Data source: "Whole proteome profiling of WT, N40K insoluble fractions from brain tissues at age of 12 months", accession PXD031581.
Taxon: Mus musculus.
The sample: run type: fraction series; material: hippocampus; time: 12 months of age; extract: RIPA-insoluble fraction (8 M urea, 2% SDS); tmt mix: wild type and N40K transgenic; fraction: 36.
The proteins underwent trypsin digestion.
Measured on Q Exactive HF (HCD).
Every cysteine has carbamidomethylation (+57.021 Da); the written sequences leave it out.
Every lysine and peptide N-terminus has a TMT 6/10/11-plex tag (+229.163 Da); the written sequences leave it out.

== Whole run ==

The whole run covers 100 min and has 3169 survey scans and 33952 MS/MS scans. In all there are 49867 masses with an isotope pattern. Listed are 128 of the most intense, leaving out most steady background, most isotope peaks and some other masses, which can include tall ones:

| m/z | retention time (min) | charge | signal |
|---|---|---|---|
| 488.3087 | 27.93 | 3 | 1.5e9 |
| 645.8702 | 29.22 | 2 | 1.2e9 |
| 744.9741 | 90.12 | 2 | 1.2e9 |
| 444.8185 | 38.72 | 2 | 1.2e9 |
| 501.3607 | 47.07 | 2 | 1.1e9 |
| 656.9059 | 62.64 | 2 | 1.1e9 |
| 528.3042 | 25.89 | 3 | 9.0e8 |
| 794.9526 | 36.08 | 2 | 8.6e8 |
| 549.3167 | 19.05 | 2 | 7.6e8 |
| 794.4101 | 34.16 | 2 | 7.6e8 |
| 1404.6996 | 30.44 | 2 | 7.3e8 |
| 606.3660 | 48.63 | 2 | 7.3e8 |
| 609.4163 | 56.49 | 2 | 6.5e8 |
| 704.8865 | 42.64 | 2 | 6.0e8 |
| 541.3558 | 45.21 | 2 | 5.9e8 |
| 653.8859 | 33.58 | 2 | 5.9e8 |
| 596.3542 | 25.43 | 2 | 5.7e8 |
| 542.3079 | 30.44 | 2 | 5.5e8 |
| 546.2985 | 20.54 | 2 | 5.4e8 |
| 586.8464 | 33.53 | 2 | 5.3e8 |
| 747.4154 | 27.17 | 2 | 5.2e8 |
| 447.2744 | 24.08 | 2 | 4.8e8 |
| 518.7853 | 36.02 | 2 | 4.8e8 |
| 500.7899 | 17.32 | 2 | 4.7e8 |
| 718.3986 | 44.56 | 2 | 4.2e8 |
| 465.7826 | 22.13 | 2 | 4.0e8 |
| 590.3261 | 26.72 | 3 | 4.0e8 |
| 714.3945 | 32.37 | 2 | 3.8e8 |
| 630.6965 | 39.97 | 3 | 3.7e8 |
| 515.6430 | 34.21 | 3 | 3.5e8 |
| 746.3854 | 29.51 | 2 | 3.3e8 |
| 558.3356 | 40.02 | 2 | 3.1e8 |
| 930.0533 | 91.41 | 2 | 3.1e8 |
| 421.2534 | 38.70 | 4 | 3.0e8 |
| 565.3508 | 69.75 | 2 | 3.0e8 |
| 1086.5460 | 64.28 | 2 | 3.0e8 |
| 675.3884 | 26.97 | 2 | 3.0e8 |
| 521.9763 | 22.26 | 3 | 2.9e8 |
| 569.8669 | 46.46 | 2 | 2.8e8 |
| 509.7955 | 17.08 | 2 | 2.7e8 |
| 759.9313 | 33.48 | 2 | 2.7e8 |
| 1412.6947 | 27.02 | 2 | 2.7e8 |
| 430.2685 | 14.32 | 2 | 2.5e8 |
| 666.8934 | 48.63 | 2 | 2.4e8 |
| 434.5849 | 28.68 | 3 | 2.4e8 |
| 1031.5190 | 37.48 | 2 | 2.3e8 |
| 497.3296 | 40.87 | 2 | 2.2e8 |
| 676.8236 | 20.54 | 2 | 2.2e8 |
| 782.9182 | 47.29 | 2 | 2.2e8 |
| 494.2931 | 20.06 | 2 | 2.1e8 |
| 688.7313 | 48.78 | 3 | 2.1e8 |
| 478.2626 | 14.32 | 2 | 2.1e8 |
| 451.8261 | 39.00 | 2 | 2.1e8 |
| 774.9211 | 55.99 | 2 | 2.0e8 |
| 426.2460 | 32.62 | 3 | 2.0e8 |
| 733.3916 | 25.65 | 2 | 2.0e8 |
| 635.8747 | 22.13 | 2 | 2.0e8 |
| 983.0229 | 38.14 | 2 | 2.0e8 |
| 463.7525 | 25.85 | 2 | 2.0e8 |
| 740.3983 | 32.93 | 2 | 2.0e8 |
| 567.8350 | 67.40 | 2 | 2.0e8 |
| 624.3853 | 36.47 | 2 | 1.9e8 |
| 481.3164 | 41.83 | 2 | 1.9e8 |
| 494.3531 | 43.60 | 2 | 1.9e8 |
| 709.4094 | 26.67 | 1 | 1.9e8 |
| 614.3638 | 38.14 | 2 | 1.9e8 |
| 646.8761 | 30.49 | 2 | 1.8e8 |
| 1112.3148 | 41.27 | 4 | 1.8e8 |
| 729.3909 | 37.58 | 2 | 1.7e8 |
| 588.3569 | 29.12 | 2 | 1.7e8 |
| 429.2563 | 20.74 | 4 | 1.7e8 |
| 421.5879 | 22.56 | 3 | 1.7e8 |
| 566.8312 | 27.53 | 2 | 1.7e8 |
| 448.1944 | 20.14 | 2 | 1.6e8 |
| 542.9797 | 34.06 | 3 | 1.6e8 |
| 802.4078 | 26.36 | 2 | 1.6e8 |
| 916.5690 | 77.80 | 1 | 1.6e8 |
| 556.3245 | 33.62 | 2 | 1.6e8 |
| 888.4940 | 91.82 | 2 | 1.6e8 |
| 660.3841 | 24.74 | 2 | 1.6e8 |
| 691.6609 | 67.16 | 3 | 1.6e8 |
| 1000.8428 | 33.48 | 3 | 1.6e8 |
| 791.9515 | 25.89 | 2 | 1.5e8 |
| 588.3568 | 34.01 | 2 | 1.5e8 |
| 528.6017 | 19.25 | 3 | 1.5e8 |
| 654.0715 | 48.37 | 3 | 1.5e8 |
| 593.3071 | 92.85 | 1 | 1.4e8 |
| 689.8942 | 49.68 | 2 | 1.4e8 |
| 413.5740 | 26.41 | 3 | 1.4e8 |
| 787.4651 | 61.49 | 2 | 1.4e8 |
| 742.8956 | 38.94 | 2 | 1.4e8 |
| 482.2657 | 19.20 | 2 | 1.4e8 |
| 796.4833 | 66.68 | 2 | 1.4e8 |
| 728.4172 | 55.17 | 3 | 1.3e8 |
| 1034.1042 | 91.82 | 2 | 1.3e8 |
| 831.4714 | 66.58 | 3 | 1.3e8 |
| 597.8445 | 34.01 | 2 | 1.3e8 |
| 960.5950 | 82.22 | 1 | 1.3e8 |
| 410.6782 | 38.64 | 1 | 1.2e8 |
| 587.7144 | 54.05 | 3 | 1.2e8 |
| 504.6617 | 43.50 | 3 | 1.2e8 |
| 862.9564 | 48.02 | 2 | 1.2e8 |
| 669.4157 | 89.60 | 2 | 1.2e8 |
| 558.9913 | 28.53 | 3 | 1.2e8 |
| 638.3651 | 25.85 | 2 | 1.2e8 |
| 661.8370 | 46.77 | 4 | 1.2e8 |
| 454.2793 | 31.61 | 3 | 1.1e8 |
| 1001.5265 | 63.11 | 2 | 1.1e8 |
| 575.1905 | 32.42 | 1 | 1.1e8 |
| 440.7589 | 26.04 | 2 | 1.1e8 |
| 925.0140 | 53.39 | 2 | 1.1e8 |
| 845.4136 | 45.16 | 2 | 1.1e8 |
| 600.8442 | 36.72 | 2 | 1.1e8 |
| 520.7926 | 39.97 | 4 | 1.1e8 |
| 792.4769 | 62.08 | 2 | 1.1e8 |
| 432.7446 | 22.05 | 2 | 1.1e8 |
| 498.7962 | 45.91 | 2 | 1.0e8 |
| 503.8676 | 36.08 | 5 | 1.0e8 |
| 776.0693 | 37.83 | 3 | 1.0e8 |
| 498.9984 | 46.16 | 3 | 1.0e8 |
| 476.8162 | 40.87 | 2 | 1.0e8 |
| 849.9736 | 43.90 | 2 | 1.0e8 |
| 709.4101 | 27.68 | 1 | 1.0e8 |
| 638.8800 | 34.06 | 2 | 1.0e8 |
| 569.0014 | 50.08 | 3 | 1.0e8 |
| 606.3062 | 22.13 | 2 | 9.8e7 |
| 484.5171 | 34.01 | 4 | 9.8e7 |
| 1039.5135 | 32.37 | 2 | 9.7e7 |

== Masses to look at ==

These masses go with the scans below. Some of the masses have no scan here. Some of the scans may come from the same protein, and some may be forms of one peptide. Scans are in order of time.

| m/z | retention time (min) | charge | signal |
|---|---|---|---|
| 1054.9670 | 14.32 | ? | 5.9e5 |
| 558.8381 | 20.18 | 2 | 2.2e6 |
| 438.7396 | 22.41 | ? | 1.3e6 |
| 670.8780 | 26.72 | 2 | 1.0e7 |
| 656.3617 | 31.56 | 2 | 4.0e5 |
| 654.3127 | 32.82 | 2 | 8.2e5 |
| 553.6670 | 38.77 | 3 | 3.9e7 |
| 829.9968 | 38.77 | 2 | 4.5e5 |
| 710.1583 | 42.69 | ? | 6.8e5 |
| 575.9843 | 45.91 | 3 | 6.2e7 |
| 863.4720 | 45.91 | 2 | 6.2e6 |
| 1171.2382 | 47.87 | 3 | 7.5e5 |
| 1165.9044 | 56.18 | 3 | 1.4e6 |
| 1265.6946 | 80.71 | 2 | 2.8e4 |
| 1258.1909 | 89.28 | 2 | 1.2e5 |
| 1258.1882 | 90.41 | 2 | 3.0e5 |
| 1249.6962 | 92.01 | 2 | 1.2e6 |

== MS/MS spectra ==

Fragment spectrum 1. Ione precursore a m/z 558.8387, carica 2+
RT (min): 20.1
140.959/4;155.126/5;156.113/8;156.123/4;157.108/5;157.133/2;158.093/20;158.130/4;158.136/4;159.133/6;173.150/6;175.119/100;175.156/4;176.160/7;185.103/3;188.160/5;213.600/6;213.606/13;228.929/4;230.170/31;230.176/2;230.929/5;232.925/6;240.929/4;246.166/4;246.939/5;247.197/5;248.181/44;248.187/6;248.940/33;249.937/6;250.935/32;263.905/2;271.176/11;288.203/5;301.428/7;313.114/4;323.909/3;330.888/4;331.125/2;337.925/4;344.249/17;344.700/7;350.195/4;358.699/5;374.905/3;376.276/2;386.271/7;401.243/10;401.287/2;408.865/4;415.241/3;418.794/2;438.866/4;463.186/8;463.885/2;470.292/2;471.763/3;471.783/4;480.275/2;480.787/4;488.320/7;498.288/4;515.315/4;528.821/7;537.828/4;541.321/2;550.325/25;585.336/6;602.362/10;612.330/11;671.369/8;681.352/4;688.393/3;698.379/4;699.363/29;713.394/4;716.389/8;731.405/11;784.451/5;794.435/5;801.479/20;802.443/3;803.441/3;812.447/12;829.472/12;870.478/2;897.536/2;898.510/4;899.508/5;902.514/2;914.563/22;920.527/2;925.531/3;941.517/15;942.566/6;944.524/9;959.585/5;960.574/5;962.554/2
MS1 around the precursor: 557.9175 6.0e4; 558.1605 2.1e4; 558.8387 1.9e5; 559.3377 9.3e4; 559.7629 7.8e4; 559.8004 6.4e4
Hits:
#1 RENSLLR (confidence 99%)
Protein: Connector enhancer of kinase suppressor of ras 2 (Cnksr2, Q80YA9)
Peak assignments:
157.11: y1-H2O
158.09: y1-NH3
175.12: y1
230.17: whole tag
271.18: y2-NH3
288.20: y2
313.11: ENS-H2O internal
331.13: ENS internal
358.70: b4 2+
386.27: b1
401.29: y3
415.24: b5 2+
471.78: b6 2+
488.32: y4
498.29: b2-NH3
515.32: b2
550.33: parent-NH3 2+
585.34: y5-NH3
602.36: y5
612.33: b3-NH3
688.39: a4
698.38: b4-H2O
699.36: b4-NH3
713.39: y6-H2O
716.39: b4
731.41: y6
801.48: a5
812.45: b5-NH3
829.47: b5
914.56: a6
925.53: b6-NH3
942.57: b6

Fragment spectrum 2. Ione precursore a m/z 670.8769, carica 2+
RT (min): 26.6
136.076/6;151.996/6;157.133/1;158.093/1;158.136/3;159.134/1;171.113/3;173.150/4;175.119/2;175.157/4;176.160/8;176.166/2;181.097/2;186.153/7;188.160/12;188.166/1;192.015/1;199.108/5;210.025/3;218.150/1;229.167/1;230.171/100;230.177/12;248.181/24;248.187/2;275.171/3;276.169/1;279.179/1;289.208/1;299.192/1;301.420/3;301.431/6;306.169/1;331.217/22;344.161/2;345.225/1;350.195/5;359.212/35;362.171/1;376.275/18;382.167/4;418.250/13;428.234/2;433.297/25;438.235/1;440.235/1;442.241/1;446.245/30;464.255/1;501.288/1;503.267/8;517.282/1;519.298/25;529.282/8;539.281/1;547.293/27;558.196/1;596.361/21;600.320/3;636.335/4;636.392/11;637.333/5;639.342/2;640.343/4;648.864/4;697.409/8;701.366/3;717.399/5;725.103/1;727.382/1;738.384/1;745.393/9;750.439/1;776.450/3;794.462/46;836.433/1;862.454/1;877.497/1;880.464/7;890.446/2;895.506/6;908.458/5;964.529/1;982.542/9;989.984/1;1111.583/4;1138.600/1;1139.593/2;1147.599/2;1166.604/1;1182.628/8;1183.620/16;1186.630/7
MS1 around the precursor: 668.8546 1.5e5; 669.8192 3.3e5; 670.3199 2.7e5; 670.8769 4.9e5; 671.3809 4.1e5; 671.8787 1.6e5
Hits:
#1 ESTPTYGK (confidence 99%)
Protein: Connector enhancer of kinase suppressor of ras 2 (Cnksr2, Q80YA9)
Peak assignments:
136.08: imm. Y
171.11: TP-CO internal
181.10: TP-H2O internal
199.11: TP internal
230.17: whole tag
331.22: a1
344.16: PTY-H2O internal
359.21: b1
362.17: PTY internal
376.28: y1
418.25: a2
428.23: b2-H2O
433.30: y2
446.25: b2
519.30: a3
529.28: b3-H2O
547.29: b3
596.36: y3
697.41: y4
717.40: a5
727.38: b5-H2O
745.39: b5
776.45: y5-H2O
794.46: y5
877.50: y6-H2O
880.46: a6
890.45: b6-H2O
895.51: y6
908.46: b6
964.53: y7-H2O
982.54: y7

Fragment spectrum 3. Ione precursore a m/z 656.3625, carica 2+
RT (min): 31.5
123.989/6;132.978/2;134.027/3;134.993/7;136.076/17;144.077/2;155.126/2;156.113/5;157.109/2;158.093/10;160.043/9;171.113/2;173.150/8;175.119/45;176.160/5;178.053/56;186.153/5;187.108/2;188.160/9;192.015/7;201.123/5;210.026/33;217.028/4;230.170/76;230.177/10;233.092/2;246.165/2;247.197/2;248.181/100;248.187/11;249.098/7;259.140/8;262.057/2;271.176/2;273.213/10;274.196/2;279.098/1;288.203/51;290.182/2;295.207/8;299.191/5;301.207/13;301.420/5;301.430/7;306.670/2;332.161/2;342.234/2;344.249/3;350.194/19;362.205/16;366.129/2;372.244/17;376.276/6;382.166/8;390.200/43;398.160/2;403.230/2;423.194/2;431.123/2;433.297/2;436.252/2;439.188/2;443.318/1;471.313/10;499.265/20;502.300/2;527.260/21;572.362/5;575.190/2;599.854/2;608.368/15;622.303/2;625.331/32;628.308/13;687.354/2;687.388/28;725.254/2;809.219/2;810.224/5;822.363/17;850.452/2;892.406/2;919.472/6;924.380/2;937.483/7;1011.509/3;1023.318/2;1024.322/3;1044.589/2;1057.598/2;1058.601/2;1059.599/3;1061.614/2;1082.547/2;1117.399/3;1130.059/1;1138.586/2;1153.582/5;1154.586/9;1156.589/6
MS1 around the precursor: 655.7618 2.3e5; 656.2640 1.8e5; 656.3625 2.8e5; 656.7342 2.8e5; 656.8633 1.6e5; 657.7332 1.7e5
Hits:
#1 AAVTDYSVTR (confidence 99%)
Protein: Connector enhancer of kinase suppressor of ras 2 (Cnksr2, Q80YA9)
Peak assignments:
136.08: imm. Y
157.11: y1-H2O
158.09: y1-NH3
175.12: y1
230.17: whole tag
259.14: y2-NH3
273.21: a1
301.21: b1
344.25: a2
366.13: DYS internal
372.24: b2
443.32: a3
471.31: b3
572.36: b4
625.33: y5
687.39: b5
850.45: b6
919.47: b7-H2O
937.48: b7
1011.51: y9

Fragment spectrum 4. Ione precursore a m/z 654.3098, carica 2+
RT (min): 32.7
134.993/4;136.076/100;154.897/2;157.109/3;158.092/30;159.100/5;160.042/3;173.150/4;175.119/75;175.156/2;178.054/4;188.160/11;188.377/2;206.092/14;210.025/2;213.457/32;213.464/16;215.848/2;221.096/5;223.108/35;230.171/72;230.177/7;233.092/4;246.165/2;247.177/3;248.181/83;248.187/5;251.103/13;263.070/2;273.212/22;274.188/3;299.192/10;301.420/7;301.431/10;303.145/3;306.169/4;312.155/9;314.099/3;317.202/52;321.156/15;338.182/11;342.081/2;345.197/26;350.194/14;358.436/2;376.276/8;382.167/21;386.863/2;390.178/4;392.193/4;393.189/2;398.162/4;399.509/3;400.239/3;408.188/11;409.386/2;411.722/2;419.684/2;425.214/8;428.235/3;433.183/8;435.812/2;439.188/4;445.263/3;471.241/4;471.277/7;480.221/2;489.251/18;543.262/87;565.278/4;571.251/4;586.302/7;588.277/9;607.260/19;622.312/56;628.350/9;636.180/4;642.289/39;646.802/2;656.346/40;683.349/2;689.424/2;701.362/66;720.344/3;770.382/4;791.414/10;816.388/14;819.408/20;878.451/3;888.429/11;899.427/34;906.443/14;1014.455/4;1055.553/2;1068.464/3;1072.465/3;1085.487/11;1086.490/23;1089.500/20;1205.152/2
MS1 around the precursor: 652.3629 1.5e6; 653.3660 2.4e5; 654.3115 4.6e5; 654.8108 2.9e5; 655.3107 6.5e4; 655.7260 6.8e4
Hits:
#1 DM[Oxidation]DLYSYR (confidence 99%)
Protein: Methylmalonate-semialdehyde/malonate-semialdehyde dehydrogenase [acylating], mitochondrial (Aldh6a1, Q9EQ20)
Peak assignments:
136.08: imm. Y
157.11: y1-H2O
158.09: y1-NH3
175.12: y1
230.17: whole tag
317.20: a1
321.16: y2-NH3
338.18: y2
345.20: b1
408.19: y3-NH3
425.21: y3
428.24: b2-CH4SO
543.26: b3-CH4SO
571.25: y4-NH3
588.28: y4
607.26: b3
622.31: parent-CH4SO 2+
656.35: b4-CH4SO
683.35: y5-H2O
701.36: y5
720.34: b4
816.39: y6
819.41: b5-CH4SO
899.43: y7-CH4SO
906.44: b6-CH4SO

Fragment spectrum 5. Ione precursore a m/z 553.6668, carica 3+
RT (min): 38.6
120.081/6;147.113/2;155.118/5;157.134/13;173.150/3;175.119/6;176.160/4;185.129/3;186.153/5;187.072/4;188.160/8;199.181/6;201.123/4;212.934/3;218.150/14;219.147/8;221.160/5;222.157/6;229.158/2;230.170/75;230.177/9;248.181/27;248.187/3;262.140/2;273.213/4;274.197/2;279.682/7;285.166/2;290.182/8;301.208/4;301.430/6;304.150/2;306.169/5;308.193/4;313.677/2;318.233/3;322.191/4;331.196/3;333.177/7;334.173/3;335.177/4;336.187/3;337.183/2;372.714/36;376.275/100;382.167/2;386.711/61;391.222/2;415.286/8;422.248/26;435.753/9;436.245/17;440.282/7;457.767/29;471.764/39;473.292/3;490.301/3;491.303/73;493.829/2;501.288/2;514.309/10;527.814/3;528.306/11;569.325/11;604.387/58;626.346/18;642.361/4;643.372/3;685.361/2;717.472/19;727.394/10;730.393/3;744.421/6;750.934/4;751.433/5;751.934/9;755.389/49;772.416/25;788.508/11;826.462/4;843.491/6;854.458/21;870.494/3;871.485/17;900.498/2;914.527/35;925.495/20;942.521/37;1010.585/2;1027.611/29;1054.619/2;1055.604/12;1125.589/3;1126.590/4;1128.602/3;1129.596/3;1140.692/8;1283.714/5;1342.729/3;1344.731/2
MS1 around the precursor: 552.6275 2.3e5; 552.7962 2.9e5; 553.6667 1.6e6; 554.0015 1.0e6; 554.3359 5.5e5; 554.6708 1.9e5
Hits:
#1 AREGEVAIIDK (confidence 99%)
Protein: Connector enhancer of kinase suppressor of ras 2 (Cnksr2, Q80YA9)
Peak assignments:
157.13: AI-CO internal
185.13: AI internal
187.07: EG internal
229.16: b2 2+
230.17: whole tag
273.21: a1
285.17: b3-NH3 2+
301.21: b1
313.68: b4-NH3 2+
322.19: b4 2+
376.28: y1
386.71: b5 2+
436.25: b6 2+
440.28: b2-NH3
471.76: b7 2+
473.29: y2-H2O
491.30: y2
528.31: b8 2+
569.33: b3-NH3
604.39: y3
626.35: b4-NH3
642.36: b10 2+
643.37: b4
717.47: y4
744.42: a5
755.39: b5-NH3
772.42: b5
788.51: y5
843.49: a6
854.46: b6-NH3
871.49: b6
914.53: a7
925.50: b7-NH3
942.52: b7
1027.61: a8
1055.60: b8
1283.71: b10

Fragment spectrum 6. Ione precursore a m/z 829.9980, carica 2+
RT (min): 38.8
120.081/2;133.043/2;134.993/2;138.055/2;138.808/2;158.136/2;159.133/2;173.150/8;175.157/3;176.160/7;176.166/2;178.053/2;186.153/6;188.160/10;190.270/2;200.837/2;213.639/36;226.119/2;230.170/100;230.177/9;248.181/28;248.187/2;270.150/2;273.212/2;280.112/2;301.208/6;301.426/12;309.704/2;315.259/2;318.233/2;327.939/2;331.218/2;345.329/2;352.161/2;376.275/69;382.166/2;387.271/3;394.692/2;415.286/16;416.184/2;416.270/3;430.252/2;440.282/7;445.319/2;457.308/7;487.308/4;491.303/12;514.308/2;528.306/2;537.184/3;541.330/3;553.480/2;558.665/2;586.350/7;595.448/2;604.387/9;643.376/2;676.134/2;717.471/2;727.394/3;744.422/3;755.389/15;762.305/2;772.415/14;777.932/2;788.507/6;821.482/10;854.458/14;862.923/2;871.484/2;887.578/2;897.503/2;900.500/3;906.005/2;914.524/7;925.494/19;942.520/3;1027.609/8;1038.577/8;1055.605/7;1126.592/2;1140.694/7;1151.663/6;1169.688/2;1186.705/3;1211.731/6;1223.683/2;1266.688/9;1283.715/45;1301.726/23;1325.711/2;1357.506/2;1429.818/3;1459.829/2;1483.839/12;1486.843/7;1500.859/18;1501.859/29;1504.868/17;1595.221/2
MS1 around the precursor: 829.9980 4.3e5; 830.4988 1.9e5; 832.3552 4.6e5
Same neutral mass as scan 5, at another charge and at about the same time. Shared peaks include that scan's b8, b8 2+, b10, y1, y2, y3, y4 and y5.
Hits:
#1 AREGEVAIIDK (confidence 99%)
Protein: Connector enhancer of kinase suppressor of ras 2 (Cnksr2, Q80YA9)
Peak assignments:
230.17: whole tag
273.21: a1
301.21: b1
376.28: y1
440.28: b2-NH3
457.31: b2
491.30: y2
528.31: b8 2+
586.35: b3
604.39: y3
643.38: b4
717.47: y4
744.42: a5
755.39: b5-NH3
772.42: b5
788.51: y5
821.48: parent-NH3 2+
854.46: b6-NH3
871.48: b6
887.58: y6
914.52: a7
925.49: b7-NH3
942.52: b7
1027.61: a8
1038.58: b8-NH3
1055.61: b8
1151.66: b9-NH3
1266.69: b10-NH3
1283.72: b10

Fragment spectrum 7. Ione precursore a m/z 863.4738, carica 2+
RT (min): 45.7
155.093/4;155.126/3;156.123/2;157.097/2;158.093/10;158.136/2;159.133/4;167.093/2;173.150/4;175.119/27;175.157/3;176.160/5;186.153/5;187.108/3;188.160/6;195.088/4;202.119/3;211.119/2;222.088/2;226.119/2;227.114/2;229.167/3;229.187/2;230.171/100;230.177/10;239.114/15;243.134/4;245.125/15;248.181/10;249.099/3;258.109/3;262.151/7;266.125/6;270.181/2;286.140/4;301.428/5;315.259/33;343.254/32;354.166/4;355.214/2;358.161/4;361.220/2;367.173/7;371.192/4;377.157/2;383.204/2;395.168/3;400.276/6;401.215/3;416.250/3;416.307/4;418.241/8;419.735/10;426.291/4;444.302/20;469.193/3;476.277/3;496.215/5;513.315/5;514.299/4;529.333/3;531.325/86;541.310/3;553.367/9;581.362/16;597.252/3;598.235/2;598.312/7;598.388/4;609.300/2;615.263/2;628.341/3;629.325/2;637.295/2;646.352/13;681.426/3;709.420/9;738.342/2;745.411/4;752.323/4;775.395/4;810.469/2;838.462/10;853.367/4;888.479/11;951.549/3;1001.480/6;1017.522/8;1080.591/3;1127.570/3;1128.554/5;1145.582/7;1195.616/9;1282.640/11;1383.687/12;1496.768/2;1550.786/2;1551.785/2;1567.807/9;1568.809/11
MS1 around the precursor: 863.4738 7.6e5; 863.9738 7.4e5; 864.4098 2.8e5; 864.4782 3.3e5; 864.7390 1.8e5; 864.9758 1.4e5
Hits:
#1 ITHQELEDLGVSR (confidence 99%)
Protein: Connector enhancer of kinase suppressor of ras 2 (Cnksr2, Q80YA9)
Peak assignments:
157.10: GV internal
158.09: y1-NH3
175.12: y1
187.11: VS internal
211.12: TH-CO internal
230.17: whole tag
239.11: TH internal
243.13: EL internal
245.13: y2-NH3
258.11: QE internal
262.15: y2
266.13: HQ internal
270.18: LGV internal
286.14: DLG internal
315.26: a1
343.25: b1
358.16: LED internal
361.22: y3
367.17: THQ internal
371.19: QEL internal
377.16: HQE-H2O internal
395.17: HQE internal
401.22: y4-NH3
416.31: a2
418.24: y4
426.29: b2-H2O
444.30: b2
476.28: b6 2+
496.22: THQE internal
513.32: y5-H2O
514.30: y5-NH3
531.33: y5
553.37: a3
581.36: b3
598.31: b8 2+
628.34: y6-H2O
629.33: y6-NH3
646.35: y6
681.43: a4
709.42: b4
775.40: y7
810.47: a5
838.46: b5
888.48: y8
951.55: b6
1017.52: y9
1080.59: b7
1127.57: y10-H2O
1128.55: y10-NH3
1145.58: y10
1195.62: b8
1282.64: y11
1383.69: y12

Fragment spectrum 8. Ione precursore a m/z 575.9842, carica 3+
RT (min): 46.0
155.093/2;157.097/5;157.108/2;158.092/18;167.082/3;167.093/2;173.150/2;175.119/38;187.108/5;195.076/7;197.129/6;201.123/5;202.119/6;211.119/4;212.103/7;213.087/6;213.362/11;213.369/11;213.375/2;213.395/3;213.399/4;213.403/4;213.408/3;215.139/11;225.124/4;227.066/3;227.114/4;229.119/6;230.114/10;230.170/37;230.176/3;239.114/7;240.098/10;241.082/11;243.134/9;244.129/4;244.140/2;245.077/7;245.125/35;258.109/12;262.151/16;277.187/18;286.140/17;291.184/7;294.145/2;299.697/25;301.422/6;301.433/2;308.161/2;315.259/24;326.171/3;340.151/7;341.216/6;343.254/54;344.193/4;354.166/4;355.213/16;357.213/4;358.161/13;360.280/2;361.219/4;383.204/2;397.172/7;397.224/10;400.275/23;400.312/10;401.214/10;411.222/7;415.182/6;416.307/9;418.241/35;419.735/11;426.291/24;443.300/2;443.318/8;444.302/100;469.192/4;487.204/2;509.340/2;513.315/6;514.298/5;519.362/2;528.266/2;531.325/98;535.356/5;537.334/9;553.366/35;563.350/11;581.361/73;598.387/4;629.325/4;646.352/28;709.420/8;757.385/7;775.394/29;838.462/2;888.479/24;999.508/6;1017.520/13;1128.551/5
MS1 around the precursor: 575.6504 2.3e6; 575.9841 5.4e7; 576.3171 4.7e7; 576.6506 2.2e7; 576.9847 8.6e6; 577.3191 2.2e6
The same neutral mass as scan 7, in a different charge state and at about the same time. Recurring here: that scan's y2, y3, y4, y5, y6, y7, y8 and y9.
Hits:
#1 ITHQELEDLGVSR (confidence 99%)
Protein: Connector enhancer of kinase suppressor of ras 2 (Cnksr2, Q80YA9)
Peak assignments:
157.10: GV internal
157.11: y1-H2O
158.09: y1-NH3
175.12: y1
187.11: VS internal
201.12: DL-CO internal
211.12: TH-CO internal
215.14: EL-CO internal
225.12: EL-H2O internal
227.07: ED-H2O internal
229.12: DL internal
230.11: QE-CO internal
230.17: whole tag
239.11: TH internal
240.10: QE-H2O internal
243.13: EL internal
244.13: GVS internal
244.14: y2-H2O
245.08: ED internal
245.13: y2-NH3
258.11: QE internal
262.15: y2
286.14: DLG internal
291.18: b3 2+
315.26: a1
340.15: LED-H2O internal
343.25: b1
344.19: y3-NH3
355.21: b4 2+
357.21: LGVS internal
358.16: LED internal
361.22: y3
401.21: y4-NH3
411.22: b5-NH3 2+
415.18: EDLG internal
416.31: a2
418.24: y4
419.74: b5 2+
426.29: b2-H2O
444.30: b2
487.20: ELED internal
513.32: y5-H2O
514.30: y5-NH3
531.33: y5
553.37: a3
563.35: b3-H2O
581.36: b3
629.33: y6-NH3
646.35: y6
709.42: b4
757.39: y7-H2O
775.39: y7
838.46: b5
888.48: y8
999.51: y9-H2O
1017.52: y9
1128.55: y10-NH3

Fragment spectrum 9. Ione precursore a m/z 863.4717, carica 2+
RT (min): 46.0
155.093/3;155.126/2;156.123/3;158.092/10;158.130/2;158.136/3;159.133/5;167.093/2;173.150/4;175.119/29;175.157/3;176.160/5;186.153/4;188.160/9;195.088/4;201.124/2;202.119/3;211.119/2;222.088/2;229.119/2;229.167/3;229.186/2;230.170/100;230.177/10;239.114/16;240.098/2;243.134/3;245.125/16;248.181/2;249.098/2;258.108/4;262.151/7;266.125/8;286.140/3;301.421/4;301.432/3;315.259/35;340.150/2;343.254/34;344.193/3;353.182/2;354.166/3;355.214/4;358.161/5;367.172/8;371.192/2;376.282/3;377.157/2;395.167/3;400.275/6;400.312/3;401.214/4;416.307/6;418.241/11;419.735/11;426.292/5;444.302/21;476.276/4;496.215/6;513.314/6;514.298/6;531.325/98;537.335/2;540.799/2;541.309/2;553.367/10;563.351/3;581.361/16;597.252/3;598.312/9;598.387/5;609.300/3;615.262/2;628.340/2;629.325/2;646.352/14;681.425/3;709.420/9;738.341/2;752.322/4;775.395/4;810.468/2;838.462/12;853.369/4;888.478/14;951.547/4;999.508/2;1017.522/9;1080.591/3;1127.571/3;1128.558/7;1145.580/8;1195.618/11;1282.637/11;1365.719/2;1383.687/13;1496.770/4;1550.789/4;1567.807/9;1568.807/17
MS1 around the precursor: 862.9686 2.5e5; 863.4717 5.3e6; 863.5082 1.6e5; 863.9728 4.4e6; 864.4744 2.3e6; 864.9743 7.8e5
Same neutral mass as scan 8, in a different charge state and at about the same time. Shared peaks include that scan's y1, y2, y4, y5, y6, y7, y8 and y9.
Hits:
#1 ITHQELEDLGVSR (confidence 99%)
Protein: Connector enhancer of kinase suppressor of ras 2 (Cnksr2, Q80YA9)
Peak assignments:
158.09: y1-NH3
175.12: y1
201.12: DL-CO internal
211.12: TH-CO internal
229.12: DL internal
230.17: whole tag
239.11: TH internal
240.10: QE-H2O internal
243.13: EL internal
245.13: y2-NH3
258.11: QE internal
262.15: y2
266.13: HQ internal
286.14: DLG internal
315.26: a1
340.15: LED-H2O internal
343.25: b1
344.19: y3-NH3
353.18: QEL-H2O internal
358.16: LED internal
367.17: THQ internal
371.19: QEL internal
377.16: HQE-H2O internal
395.17: HQE internal
401.21: y4-NH3
416.31: a2
418.24: y4
426.29: b2-H2O
444.30: b2
476.28: b6 2+
496.22: THQE internal
513.31: y5-H2O
514.30: y5-NH3
531.33: y5
540.80: b7 2+
553.37: a3
563.35: b3-H2O
581.36: b3
598.31: b8 2+
628.34: y6-H2O
629.33: y6-NH3
646.35: y6
681.43: a4
709.42: b4
775.40: y7
810.47: a5
838.46: b5
888.48: y8
951.55: b6
999.51: y9-H2O
1017.52: y9
1080.59: b7
1127.57: y10-H2O
1128.56: y10-NH3
1145.58: y10
1195.62: b8
1282.64: y11
1365.72: b10
1383.69: y12

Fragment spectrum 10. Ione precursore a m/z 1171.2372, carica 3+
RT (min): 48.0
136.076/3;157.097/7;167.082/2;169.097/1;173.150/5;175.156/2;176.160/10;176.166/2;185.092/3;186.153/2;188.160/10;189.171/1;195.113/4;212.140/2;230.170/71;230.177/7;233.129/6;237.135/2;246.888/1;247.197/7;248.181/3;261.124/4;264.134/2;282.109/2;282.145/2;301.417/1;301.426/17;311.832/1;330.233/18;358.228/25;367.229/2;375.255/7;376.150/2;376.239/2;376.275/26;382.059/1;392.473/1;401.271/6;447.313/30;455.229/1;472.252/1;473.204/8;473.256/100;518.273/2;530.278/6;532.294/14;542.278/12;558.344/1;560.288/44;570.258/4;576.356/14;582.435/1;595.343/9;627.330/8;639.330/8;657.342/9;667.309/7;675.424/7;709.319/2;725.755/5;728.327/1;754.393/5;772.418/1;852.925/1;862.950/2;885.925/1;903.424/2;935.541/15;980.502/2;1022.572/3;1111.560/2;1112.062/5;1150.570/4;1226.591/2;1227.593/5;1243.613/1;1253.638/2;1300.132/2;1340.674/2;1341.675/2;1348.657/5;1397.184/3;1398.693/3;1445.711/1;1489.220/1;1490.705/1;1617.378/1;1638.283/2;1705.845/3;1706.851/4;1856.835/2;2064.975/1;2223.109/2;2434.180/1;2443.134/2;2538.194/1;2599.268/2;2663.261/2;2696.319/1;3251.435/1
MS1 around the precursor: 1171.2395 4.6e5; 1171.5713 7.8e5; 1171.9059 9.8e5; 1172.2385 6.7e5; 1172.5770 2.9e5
Hits:
#1 QDSPPPPYDTYPRPPSM[Oxidation]SCASPYVEAK (confidence 99%)
Protein: Connector enhancer of kinase suppressor of ras 2 (Cnksr2, Q80YA9)
Peak assignments:
136.08: imm. Y
157.10: SP-CO internal
167.08: SP-H2O internal
185.09: SP internal
195.11: PP internal
230.17: whole tag
233.13: PY-CO internal
261.12: PY internal
264.13: SPP-H2O internal
282.15: SPP internal
330.23: a1
358.23: b1
376.15: PYD internal
376.28: y1
447.31: y2
455.23: PPPY internal
473.20: PPYD internal
473.26: b2
518.27: TYPR internal
532.29: a3
542.28: b3-H2O
558.34: y3-H2O
560.29: b3
570.26: PPPYD internal
576.36: y3
627.33: y9 2+
639.33: b4-H2O
657.34: b4
667.31: PPPPYD internal
675.42: y4
754.39: b5
935.54: y6
1022.57: y7
1111.56: b8
1226.59: b9
1253.64: y9
1340.67: y10
1341.68: y10 13C
1490.71: b11

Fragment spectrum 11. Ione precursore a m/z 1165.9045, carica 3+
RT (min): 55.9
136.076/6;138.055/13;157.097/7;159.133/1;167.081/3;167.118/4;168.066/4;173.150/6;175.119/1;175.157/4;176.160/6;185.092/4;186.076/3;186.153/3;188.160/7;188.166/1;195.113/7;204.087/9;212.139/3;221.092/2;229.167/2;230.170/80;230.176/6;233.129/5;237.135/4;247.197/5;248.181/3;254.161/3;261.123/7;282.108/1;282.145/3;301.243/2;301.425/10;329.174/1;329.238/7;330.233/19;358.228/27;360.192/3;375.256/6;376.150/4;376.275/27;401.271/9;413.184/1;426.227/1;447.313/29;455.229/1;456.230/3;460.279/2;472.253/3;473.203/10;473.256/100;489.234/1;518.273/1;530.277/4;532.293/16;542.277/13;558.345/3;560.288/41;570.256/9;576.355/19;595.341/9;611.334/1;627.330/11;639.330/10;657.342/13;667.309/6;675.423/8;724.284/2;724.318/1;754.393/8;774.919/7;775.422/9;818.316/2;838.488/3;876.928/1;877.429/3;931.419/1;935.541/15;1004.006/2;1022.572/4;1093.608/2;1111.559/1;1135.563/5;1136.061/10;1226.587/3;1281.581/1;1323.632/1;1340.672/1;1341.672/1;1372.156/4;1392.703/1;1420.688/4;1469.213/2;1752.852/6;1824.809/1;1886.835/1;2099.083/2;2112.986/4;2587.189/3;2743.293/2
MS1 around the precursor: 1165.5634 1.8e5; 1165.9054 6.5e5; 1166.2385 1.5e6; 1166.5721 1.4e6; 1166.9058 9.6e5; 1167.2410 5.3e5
Compared with scan 10, the neutral mass is about 16.00 Da lighter. Shared peaks include scan 10's b9, y1, y2, y3, y4, y6, y7 and y10.
Hits:
#1 QDSPPPPYDTYPRPPSMSCASPYVEAK (confidence 99%)
Protein: Connector enhancer of kinase suppressor of ras 2 (Cnksr2, Q80YA9)
Peak assignments:
136.08: imm. Y
157.10: SP-CO internal
167.08: SP-H2O internal
167.12: PP-CO internal
185.09: SP internal
195.11: PP internal
230.17: whole tag
233.13: PY-CO internal
254.16: PR internal
261.12: PY internal
282.15: SPP internal
330.23: a1
358.23: b1
360.19: PYV internal
376.15: PYD internal
376.28: y1
413.18: PPSM internal
447.31: y2
455.23: PPPY internal
456.23: b2-NH3
473.20: PPYD internal
473.26: b2
489.23: PYVE internal
518.27: TYPR internal
532.29: a3
542.28: b3-H2O
558.35: y3-H2O
560.29: b3
570.26: PPPYD internal
576.36: y3
639.33: b4-H2O
657.34: b4
667.31: PPPPYD internal
675.42: y4
754.39: b5
838.49: y5
876.93: y14 2+
877.43: y14 2+ 13C
935.54: y6
1022.57: y7
1093.61: y8
1111.56: b8
1135.56: y18 2+
1136.06: y18 2+ 13C
1226.59: b9
1340.67: y10
1341.67: y10 13C
1752.85: y14

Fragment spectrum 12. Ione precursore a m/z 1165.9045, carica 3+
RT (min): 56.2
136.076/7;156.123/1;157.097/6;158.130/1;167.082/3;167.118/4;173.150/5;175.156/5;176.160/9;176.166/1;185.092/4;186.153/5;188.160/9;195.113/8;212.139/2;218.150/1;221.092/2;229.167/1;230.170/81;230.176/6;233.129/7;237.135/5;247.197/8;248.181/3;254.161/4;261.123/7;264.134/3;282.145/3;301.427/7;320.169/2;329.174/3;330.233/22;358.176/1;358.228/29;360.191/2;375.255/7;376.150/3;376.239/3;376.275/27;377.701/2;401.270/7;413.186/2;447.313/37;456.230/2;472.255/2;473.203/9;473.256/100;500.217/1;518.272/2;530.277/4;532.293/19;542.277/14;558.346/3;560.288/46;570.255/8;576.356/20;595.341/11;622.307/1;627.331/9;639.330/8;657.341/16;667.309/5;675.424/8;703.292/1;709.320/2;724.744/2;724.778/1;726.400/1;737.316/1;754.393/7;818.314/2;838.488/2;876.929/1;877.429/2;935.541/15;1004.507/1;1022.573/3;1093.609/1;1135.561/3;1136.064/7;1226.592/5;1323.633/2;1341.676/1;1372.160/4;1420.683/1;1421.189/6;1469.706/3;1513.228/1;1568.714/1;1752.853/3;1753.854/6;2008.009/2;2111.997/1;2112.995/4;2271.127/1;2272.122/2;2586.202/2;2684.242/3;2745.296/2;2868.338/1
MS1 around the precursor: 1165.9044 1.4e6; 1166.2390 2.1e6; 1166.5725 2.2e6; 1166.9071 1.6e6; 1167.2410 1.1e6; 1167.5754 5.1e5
The same precursor as scan 11 and at about the same time. The peaks in common include that scan's y4, y5, y6, y7, y8, y14, y14 2+ and y18 2+.
Hits:
#1 QDSPPPPYDTYPRPPSMSCASPYVEAK (confidence 99%)
Protein: Connector enhancer of kinase suppressor of ras 2 (Cnksr2, Q80YA9)
Peak assignments:
136.08: imm. Y
157.10: SP-CO internal
167.08: SP-H2O internal
167.12: PP-CO internal
185.09: SP internal
195.11: PP internal
230.17: whole tag
233.13: PY-CO internal
254.16: PR internal
261.12: PY internal
264.13: SPP-H2O internal
282.15: SPP internal
330.23: a1
358.18: PPY internal
358.23: b1
360.19: PYV internal
376.15: PYD internal
376.28: y1
413.19: PPSM internal
447.31: y2
456.23: b2-NH3
473.20: PPYD internal
473.26: b2
500.22: PPSMS internal
518.27: TYPR internal
532.29: a3
542.28: b3-H2O
558.35: y3-H2O
560.29: b3
570.26: PPPYD internal
576.36: y3
639.33: b4-H2O
657.34: b4
667.31: PPPPYD internal
675.42: y4
726.40: a5
737.32: PPYDTY internal
754.39: b5
838.49: y5
876.93: y14 2+
877.43: y14 2+ 13C
935.54: y6
1022.57: y7
1093.61: y8
1135.56: y18 2+
1136.06: y18 2+ 13C
1226.59: b9
1752.85: y14
1753.85: y14 13C

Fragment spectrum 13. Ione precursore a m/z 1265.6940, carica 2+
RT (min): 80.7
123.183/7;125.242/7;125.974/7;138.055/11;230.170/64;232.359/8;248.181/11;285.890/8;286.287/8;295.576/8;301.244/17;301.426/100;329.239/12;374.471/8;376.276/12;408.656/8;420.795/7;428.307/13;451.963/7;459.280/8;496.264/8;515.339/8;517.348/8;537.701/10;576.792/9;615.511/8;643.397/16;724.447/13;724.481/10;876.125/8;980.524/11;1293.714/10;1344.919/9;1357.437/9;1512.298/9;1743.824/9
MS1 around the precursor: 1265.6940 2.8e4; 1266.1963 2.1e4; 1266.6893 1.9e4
Hits:
#1 VVSQYSSLLSPM[Oxidation]SVNAVM[Oxidation]K (confidence 90%)
Protein: T-complex protein 1 subunit delta (Cct4, P80315)
Peak assignments:
230.17: whole tag
301.24: a1
329.24: b1
376.28: y1
428.31: b2
515.34: b3
643.40: b4
980.52: b7
1293.71: b10

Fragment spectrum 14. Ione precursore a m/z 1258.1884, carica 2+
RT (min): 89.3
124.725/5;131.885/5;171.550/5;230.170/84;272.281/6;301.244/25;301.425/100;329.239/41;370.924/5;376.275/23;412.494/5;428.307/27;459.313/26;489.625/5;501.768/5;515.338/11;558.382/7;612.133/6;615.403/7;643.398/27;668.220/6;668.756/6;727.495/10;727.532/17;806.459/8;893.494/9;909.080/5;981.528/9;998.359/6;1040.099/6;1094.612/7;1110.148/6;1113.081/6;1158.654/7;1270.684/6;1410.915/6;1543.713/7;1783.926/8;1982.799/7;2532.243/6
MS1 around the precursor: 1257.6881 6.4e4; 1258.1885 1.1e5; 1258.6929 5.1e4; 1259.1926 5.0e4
Hits:
#1 VVSQYSSLLSPM[Oxidation]SVNAVMK isolated at M+1 (confidence 40%)
#2 VVSQYSSLLSPMSVNAVM[Oxidation]K isolated at M+1 (confidence 35%)
#3 VVSQYSSLLSP[Oxidation]MSVNAVMK isolated at M+1 (confidence 5%)
#4 VVSQYSSLLSPM[Oxidation]SVN[Deamidated]AVMK (confidence 5%)
#5 something else (confidence 15%)
Protein: T-complex protein 1 subunit delta (Cct4, P80315)
Peak assignments, assuming the first:
230.17: whole tag
301.24: a1
329.24: b1
376.28: y1
428.31: b2
515.34: b3
615.40: a4
643.40: b4
806.46: b5
893.49: b6

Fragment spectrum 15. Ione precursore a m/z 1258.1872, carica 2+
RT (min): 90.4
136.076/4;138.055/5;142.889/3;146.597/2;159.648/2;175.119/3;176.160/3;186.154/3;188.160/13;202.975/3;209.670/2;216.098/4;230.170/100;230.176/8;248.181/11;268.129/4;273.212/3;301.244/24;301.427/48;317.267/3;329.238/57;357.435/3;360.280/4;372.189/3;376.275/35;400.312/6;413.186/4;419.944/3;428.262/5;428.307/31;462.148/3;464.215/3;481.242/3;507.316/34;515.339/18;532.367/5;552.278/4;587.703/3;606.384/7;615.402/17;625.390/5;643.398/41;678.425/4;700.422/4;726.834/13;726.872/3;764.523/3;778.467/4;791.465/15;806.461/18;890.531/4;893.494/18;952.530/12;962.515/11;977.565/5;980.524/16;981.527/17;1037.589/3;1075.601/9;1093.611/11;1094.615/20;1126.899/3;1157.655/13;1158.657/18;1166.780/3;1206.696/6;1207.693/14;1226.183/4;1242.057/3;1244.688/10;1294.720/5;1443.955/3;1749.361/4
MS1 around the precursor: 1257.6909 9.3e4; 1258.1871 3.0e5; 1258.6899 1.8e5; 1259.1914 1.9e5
Hits:
#1 VVSQYSSLLSPM[Oxidation]SVNAVMK isolated at M+1 (confidence 80%)
#2 VVSQYSSLLSP[Oxidation]MSVNAVMK isolated at M+1 (confidence 15%)
The doubt is over which residue is modified.
Protein: T-complex protein 1 subunit delta (Cct4, P80315)
Peak assignments, assuming the first:
136.08: imm. Y
216.10: SQ internal
230.17: whole tag
301.24: a1
329.24: b1
372.19: SVNA internal
376.28: y1
400.31: a2
428.31: b2
507.32: y2
515.34: b3
606.38: y3
615.40: a4
625.39: b4-H2O
643.40: b4
778.47: a5
791.47: y5
806.46: b5
890.53: y6
893.49: b6
952.53: a7
962.52: b7-H2O
977.57: y7
980.52: b7
981.53: b7 13C
1075.60: b8-H2O
1093.61: b8
1094.62: b8 13C
1157.66: y9-CH4SO
1158.66: y9-CH4SO 13C
1206.70: b9
1207.69: b9 13C
1244.69: y10-CH4SO

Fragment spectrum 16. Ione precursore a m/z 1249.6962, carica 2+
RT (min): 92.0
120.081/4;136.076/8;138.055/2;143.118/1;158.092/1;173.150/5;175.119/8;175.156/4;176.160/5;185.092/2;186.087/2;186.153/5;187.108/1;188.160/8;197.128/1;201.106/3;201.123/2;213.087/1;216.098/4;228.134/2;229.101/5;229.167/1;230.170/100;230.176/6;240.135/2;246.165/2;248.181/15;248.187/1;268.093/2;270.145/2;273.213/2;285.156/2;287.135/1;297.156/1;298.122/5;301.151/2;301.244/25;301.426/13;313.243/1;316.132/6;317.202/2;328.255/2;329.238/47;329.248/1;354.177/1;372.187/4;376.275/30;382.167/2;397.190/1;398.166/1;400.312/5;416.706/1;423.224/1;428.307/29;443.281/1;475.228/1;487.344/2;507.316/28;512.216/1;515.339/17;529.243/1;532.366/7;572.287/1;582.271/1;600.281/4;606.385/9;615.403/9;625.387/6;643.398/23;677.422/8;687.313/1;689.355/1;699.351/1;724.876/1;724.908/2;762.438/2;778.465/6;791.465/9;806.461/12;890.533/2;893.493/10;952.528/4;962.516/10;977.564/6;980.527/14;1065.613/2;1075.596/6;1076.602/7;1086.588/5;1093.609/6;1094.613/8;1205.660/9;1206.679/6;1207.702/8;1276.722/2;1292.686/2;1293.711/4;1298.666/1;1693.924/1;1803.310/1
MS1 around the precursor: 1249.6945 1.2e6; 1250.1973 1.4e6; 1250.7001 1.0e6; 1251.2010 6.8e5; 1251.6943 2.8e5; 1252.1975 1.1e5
Against scan 13, the neutral mass is about 32.00 Da lighter. The peaks in common include that scan's b1, b2, b3, b4, b7 and y1.
Hits:
#1 VVSQYSSLLSPMSVNAVMK (confidence 99%)
Protein: T-complex protein 1 subunit delta (Cct4, P80315)
Peak assignments:
136.08: imm. Y
158.09: NA-CO internal
185.09: SP internal
186.09: NA internal
187.11: VS internal
201.11: PM-CO internal
201.12: SL internal
216.10: SQ internal
229.10: PM internal
230.17: whole tag
285.16: VNA internal
298.12: SPM-H2O internal
301.15: SVN internal
301.24: a1
316.13: SPM internal
329.24: b1
372.19: SVNA internal
376.28: y1
400.31: a2
428.31: b2
487.34: a3
507.32: y2
515.34: b3
529.24: PMSVN internal
600.28: PMSVNA internal
606.39: y3
615.40: a4
625.39: b4-H2O
643.40: b4
677.42: y4
778.47: a5
791.47: y5
806.46: b5
890.53: y6
893.49: b6
952.53: a7
962.52: b7-H2O
977.56: y7
980.53: b7
1065.61: a8
1075.60: b8-H2O
1076.60: b8-H2O 13C
1093.61: b8
1094.61: b8 13C
1205.66: y9
1292.69: y10

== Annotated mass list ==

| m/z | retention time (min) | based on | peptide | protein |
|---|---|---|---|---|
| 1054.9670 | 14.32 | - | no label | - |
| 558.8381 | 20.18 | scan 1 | RENSLLR | Cnksr2 |
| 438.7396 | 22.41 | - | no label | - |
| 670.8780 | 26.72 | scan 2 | ESTPTYGK | Cnksr2 |
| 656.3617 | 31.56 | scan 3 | AAVTDYSVTR | Cnksr2 |
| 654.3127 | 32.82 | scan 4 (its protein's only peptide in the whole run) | DM[Oxidation]DLYSYR | Aldh6a1 (rests on one peptide) |
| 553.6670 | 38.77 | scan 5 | AREGEVAIIDK | Cnksr2 |
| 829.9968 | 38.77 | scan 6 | AREGEVAIIDK | Cnksr2 |
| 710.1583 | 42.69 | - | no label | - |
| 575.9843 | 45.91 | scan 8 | ITHQELEDLGVSR | Cnksr2 |
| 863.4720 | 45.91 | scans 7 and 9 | ITHQELEDLGVSR | Cnksr2 |
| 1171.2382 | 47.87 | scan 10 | QDSPPPPYDTYPRPPSM[Oxidation]SCASPYVEAK | Cnksr2 |
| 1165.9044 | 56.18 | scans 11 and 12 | QDSPPPPYDTYPRPPSMSCASPYVEAK | Cnksr2 |
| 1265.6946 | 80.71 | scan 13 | VVSQYSSLLSPM[Oxidation]SVNAVM[Oxidation]K | Cct4 |
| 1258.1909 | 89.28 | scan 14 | VVSQYSSLLSPM[Oxidation]SVNAVMK isolated at M+1 (modification uncertain) | Cct4 |
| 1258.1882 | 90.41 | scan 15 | VVSQYSSLLSPM[Oxidation]SVNAVMK isolated at M+1 (site uncertain) | Cct4 |
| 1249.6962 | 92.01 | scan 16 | VVSQYSSLLSPMSVNAVMK | Cct4 |

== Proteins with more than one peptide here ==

- Scans 1, 2, 3, 5, 6, 7, 8, 9, 10, 11 and 12: 6 peptides of Connector enhancer of kinase suppressor of ras 2 (Cnksr2, Q80YA9). These scans cover residues 47-59, 148-157, 429-436, 464-470, 700-726 and 962-972 of its 1032 residues.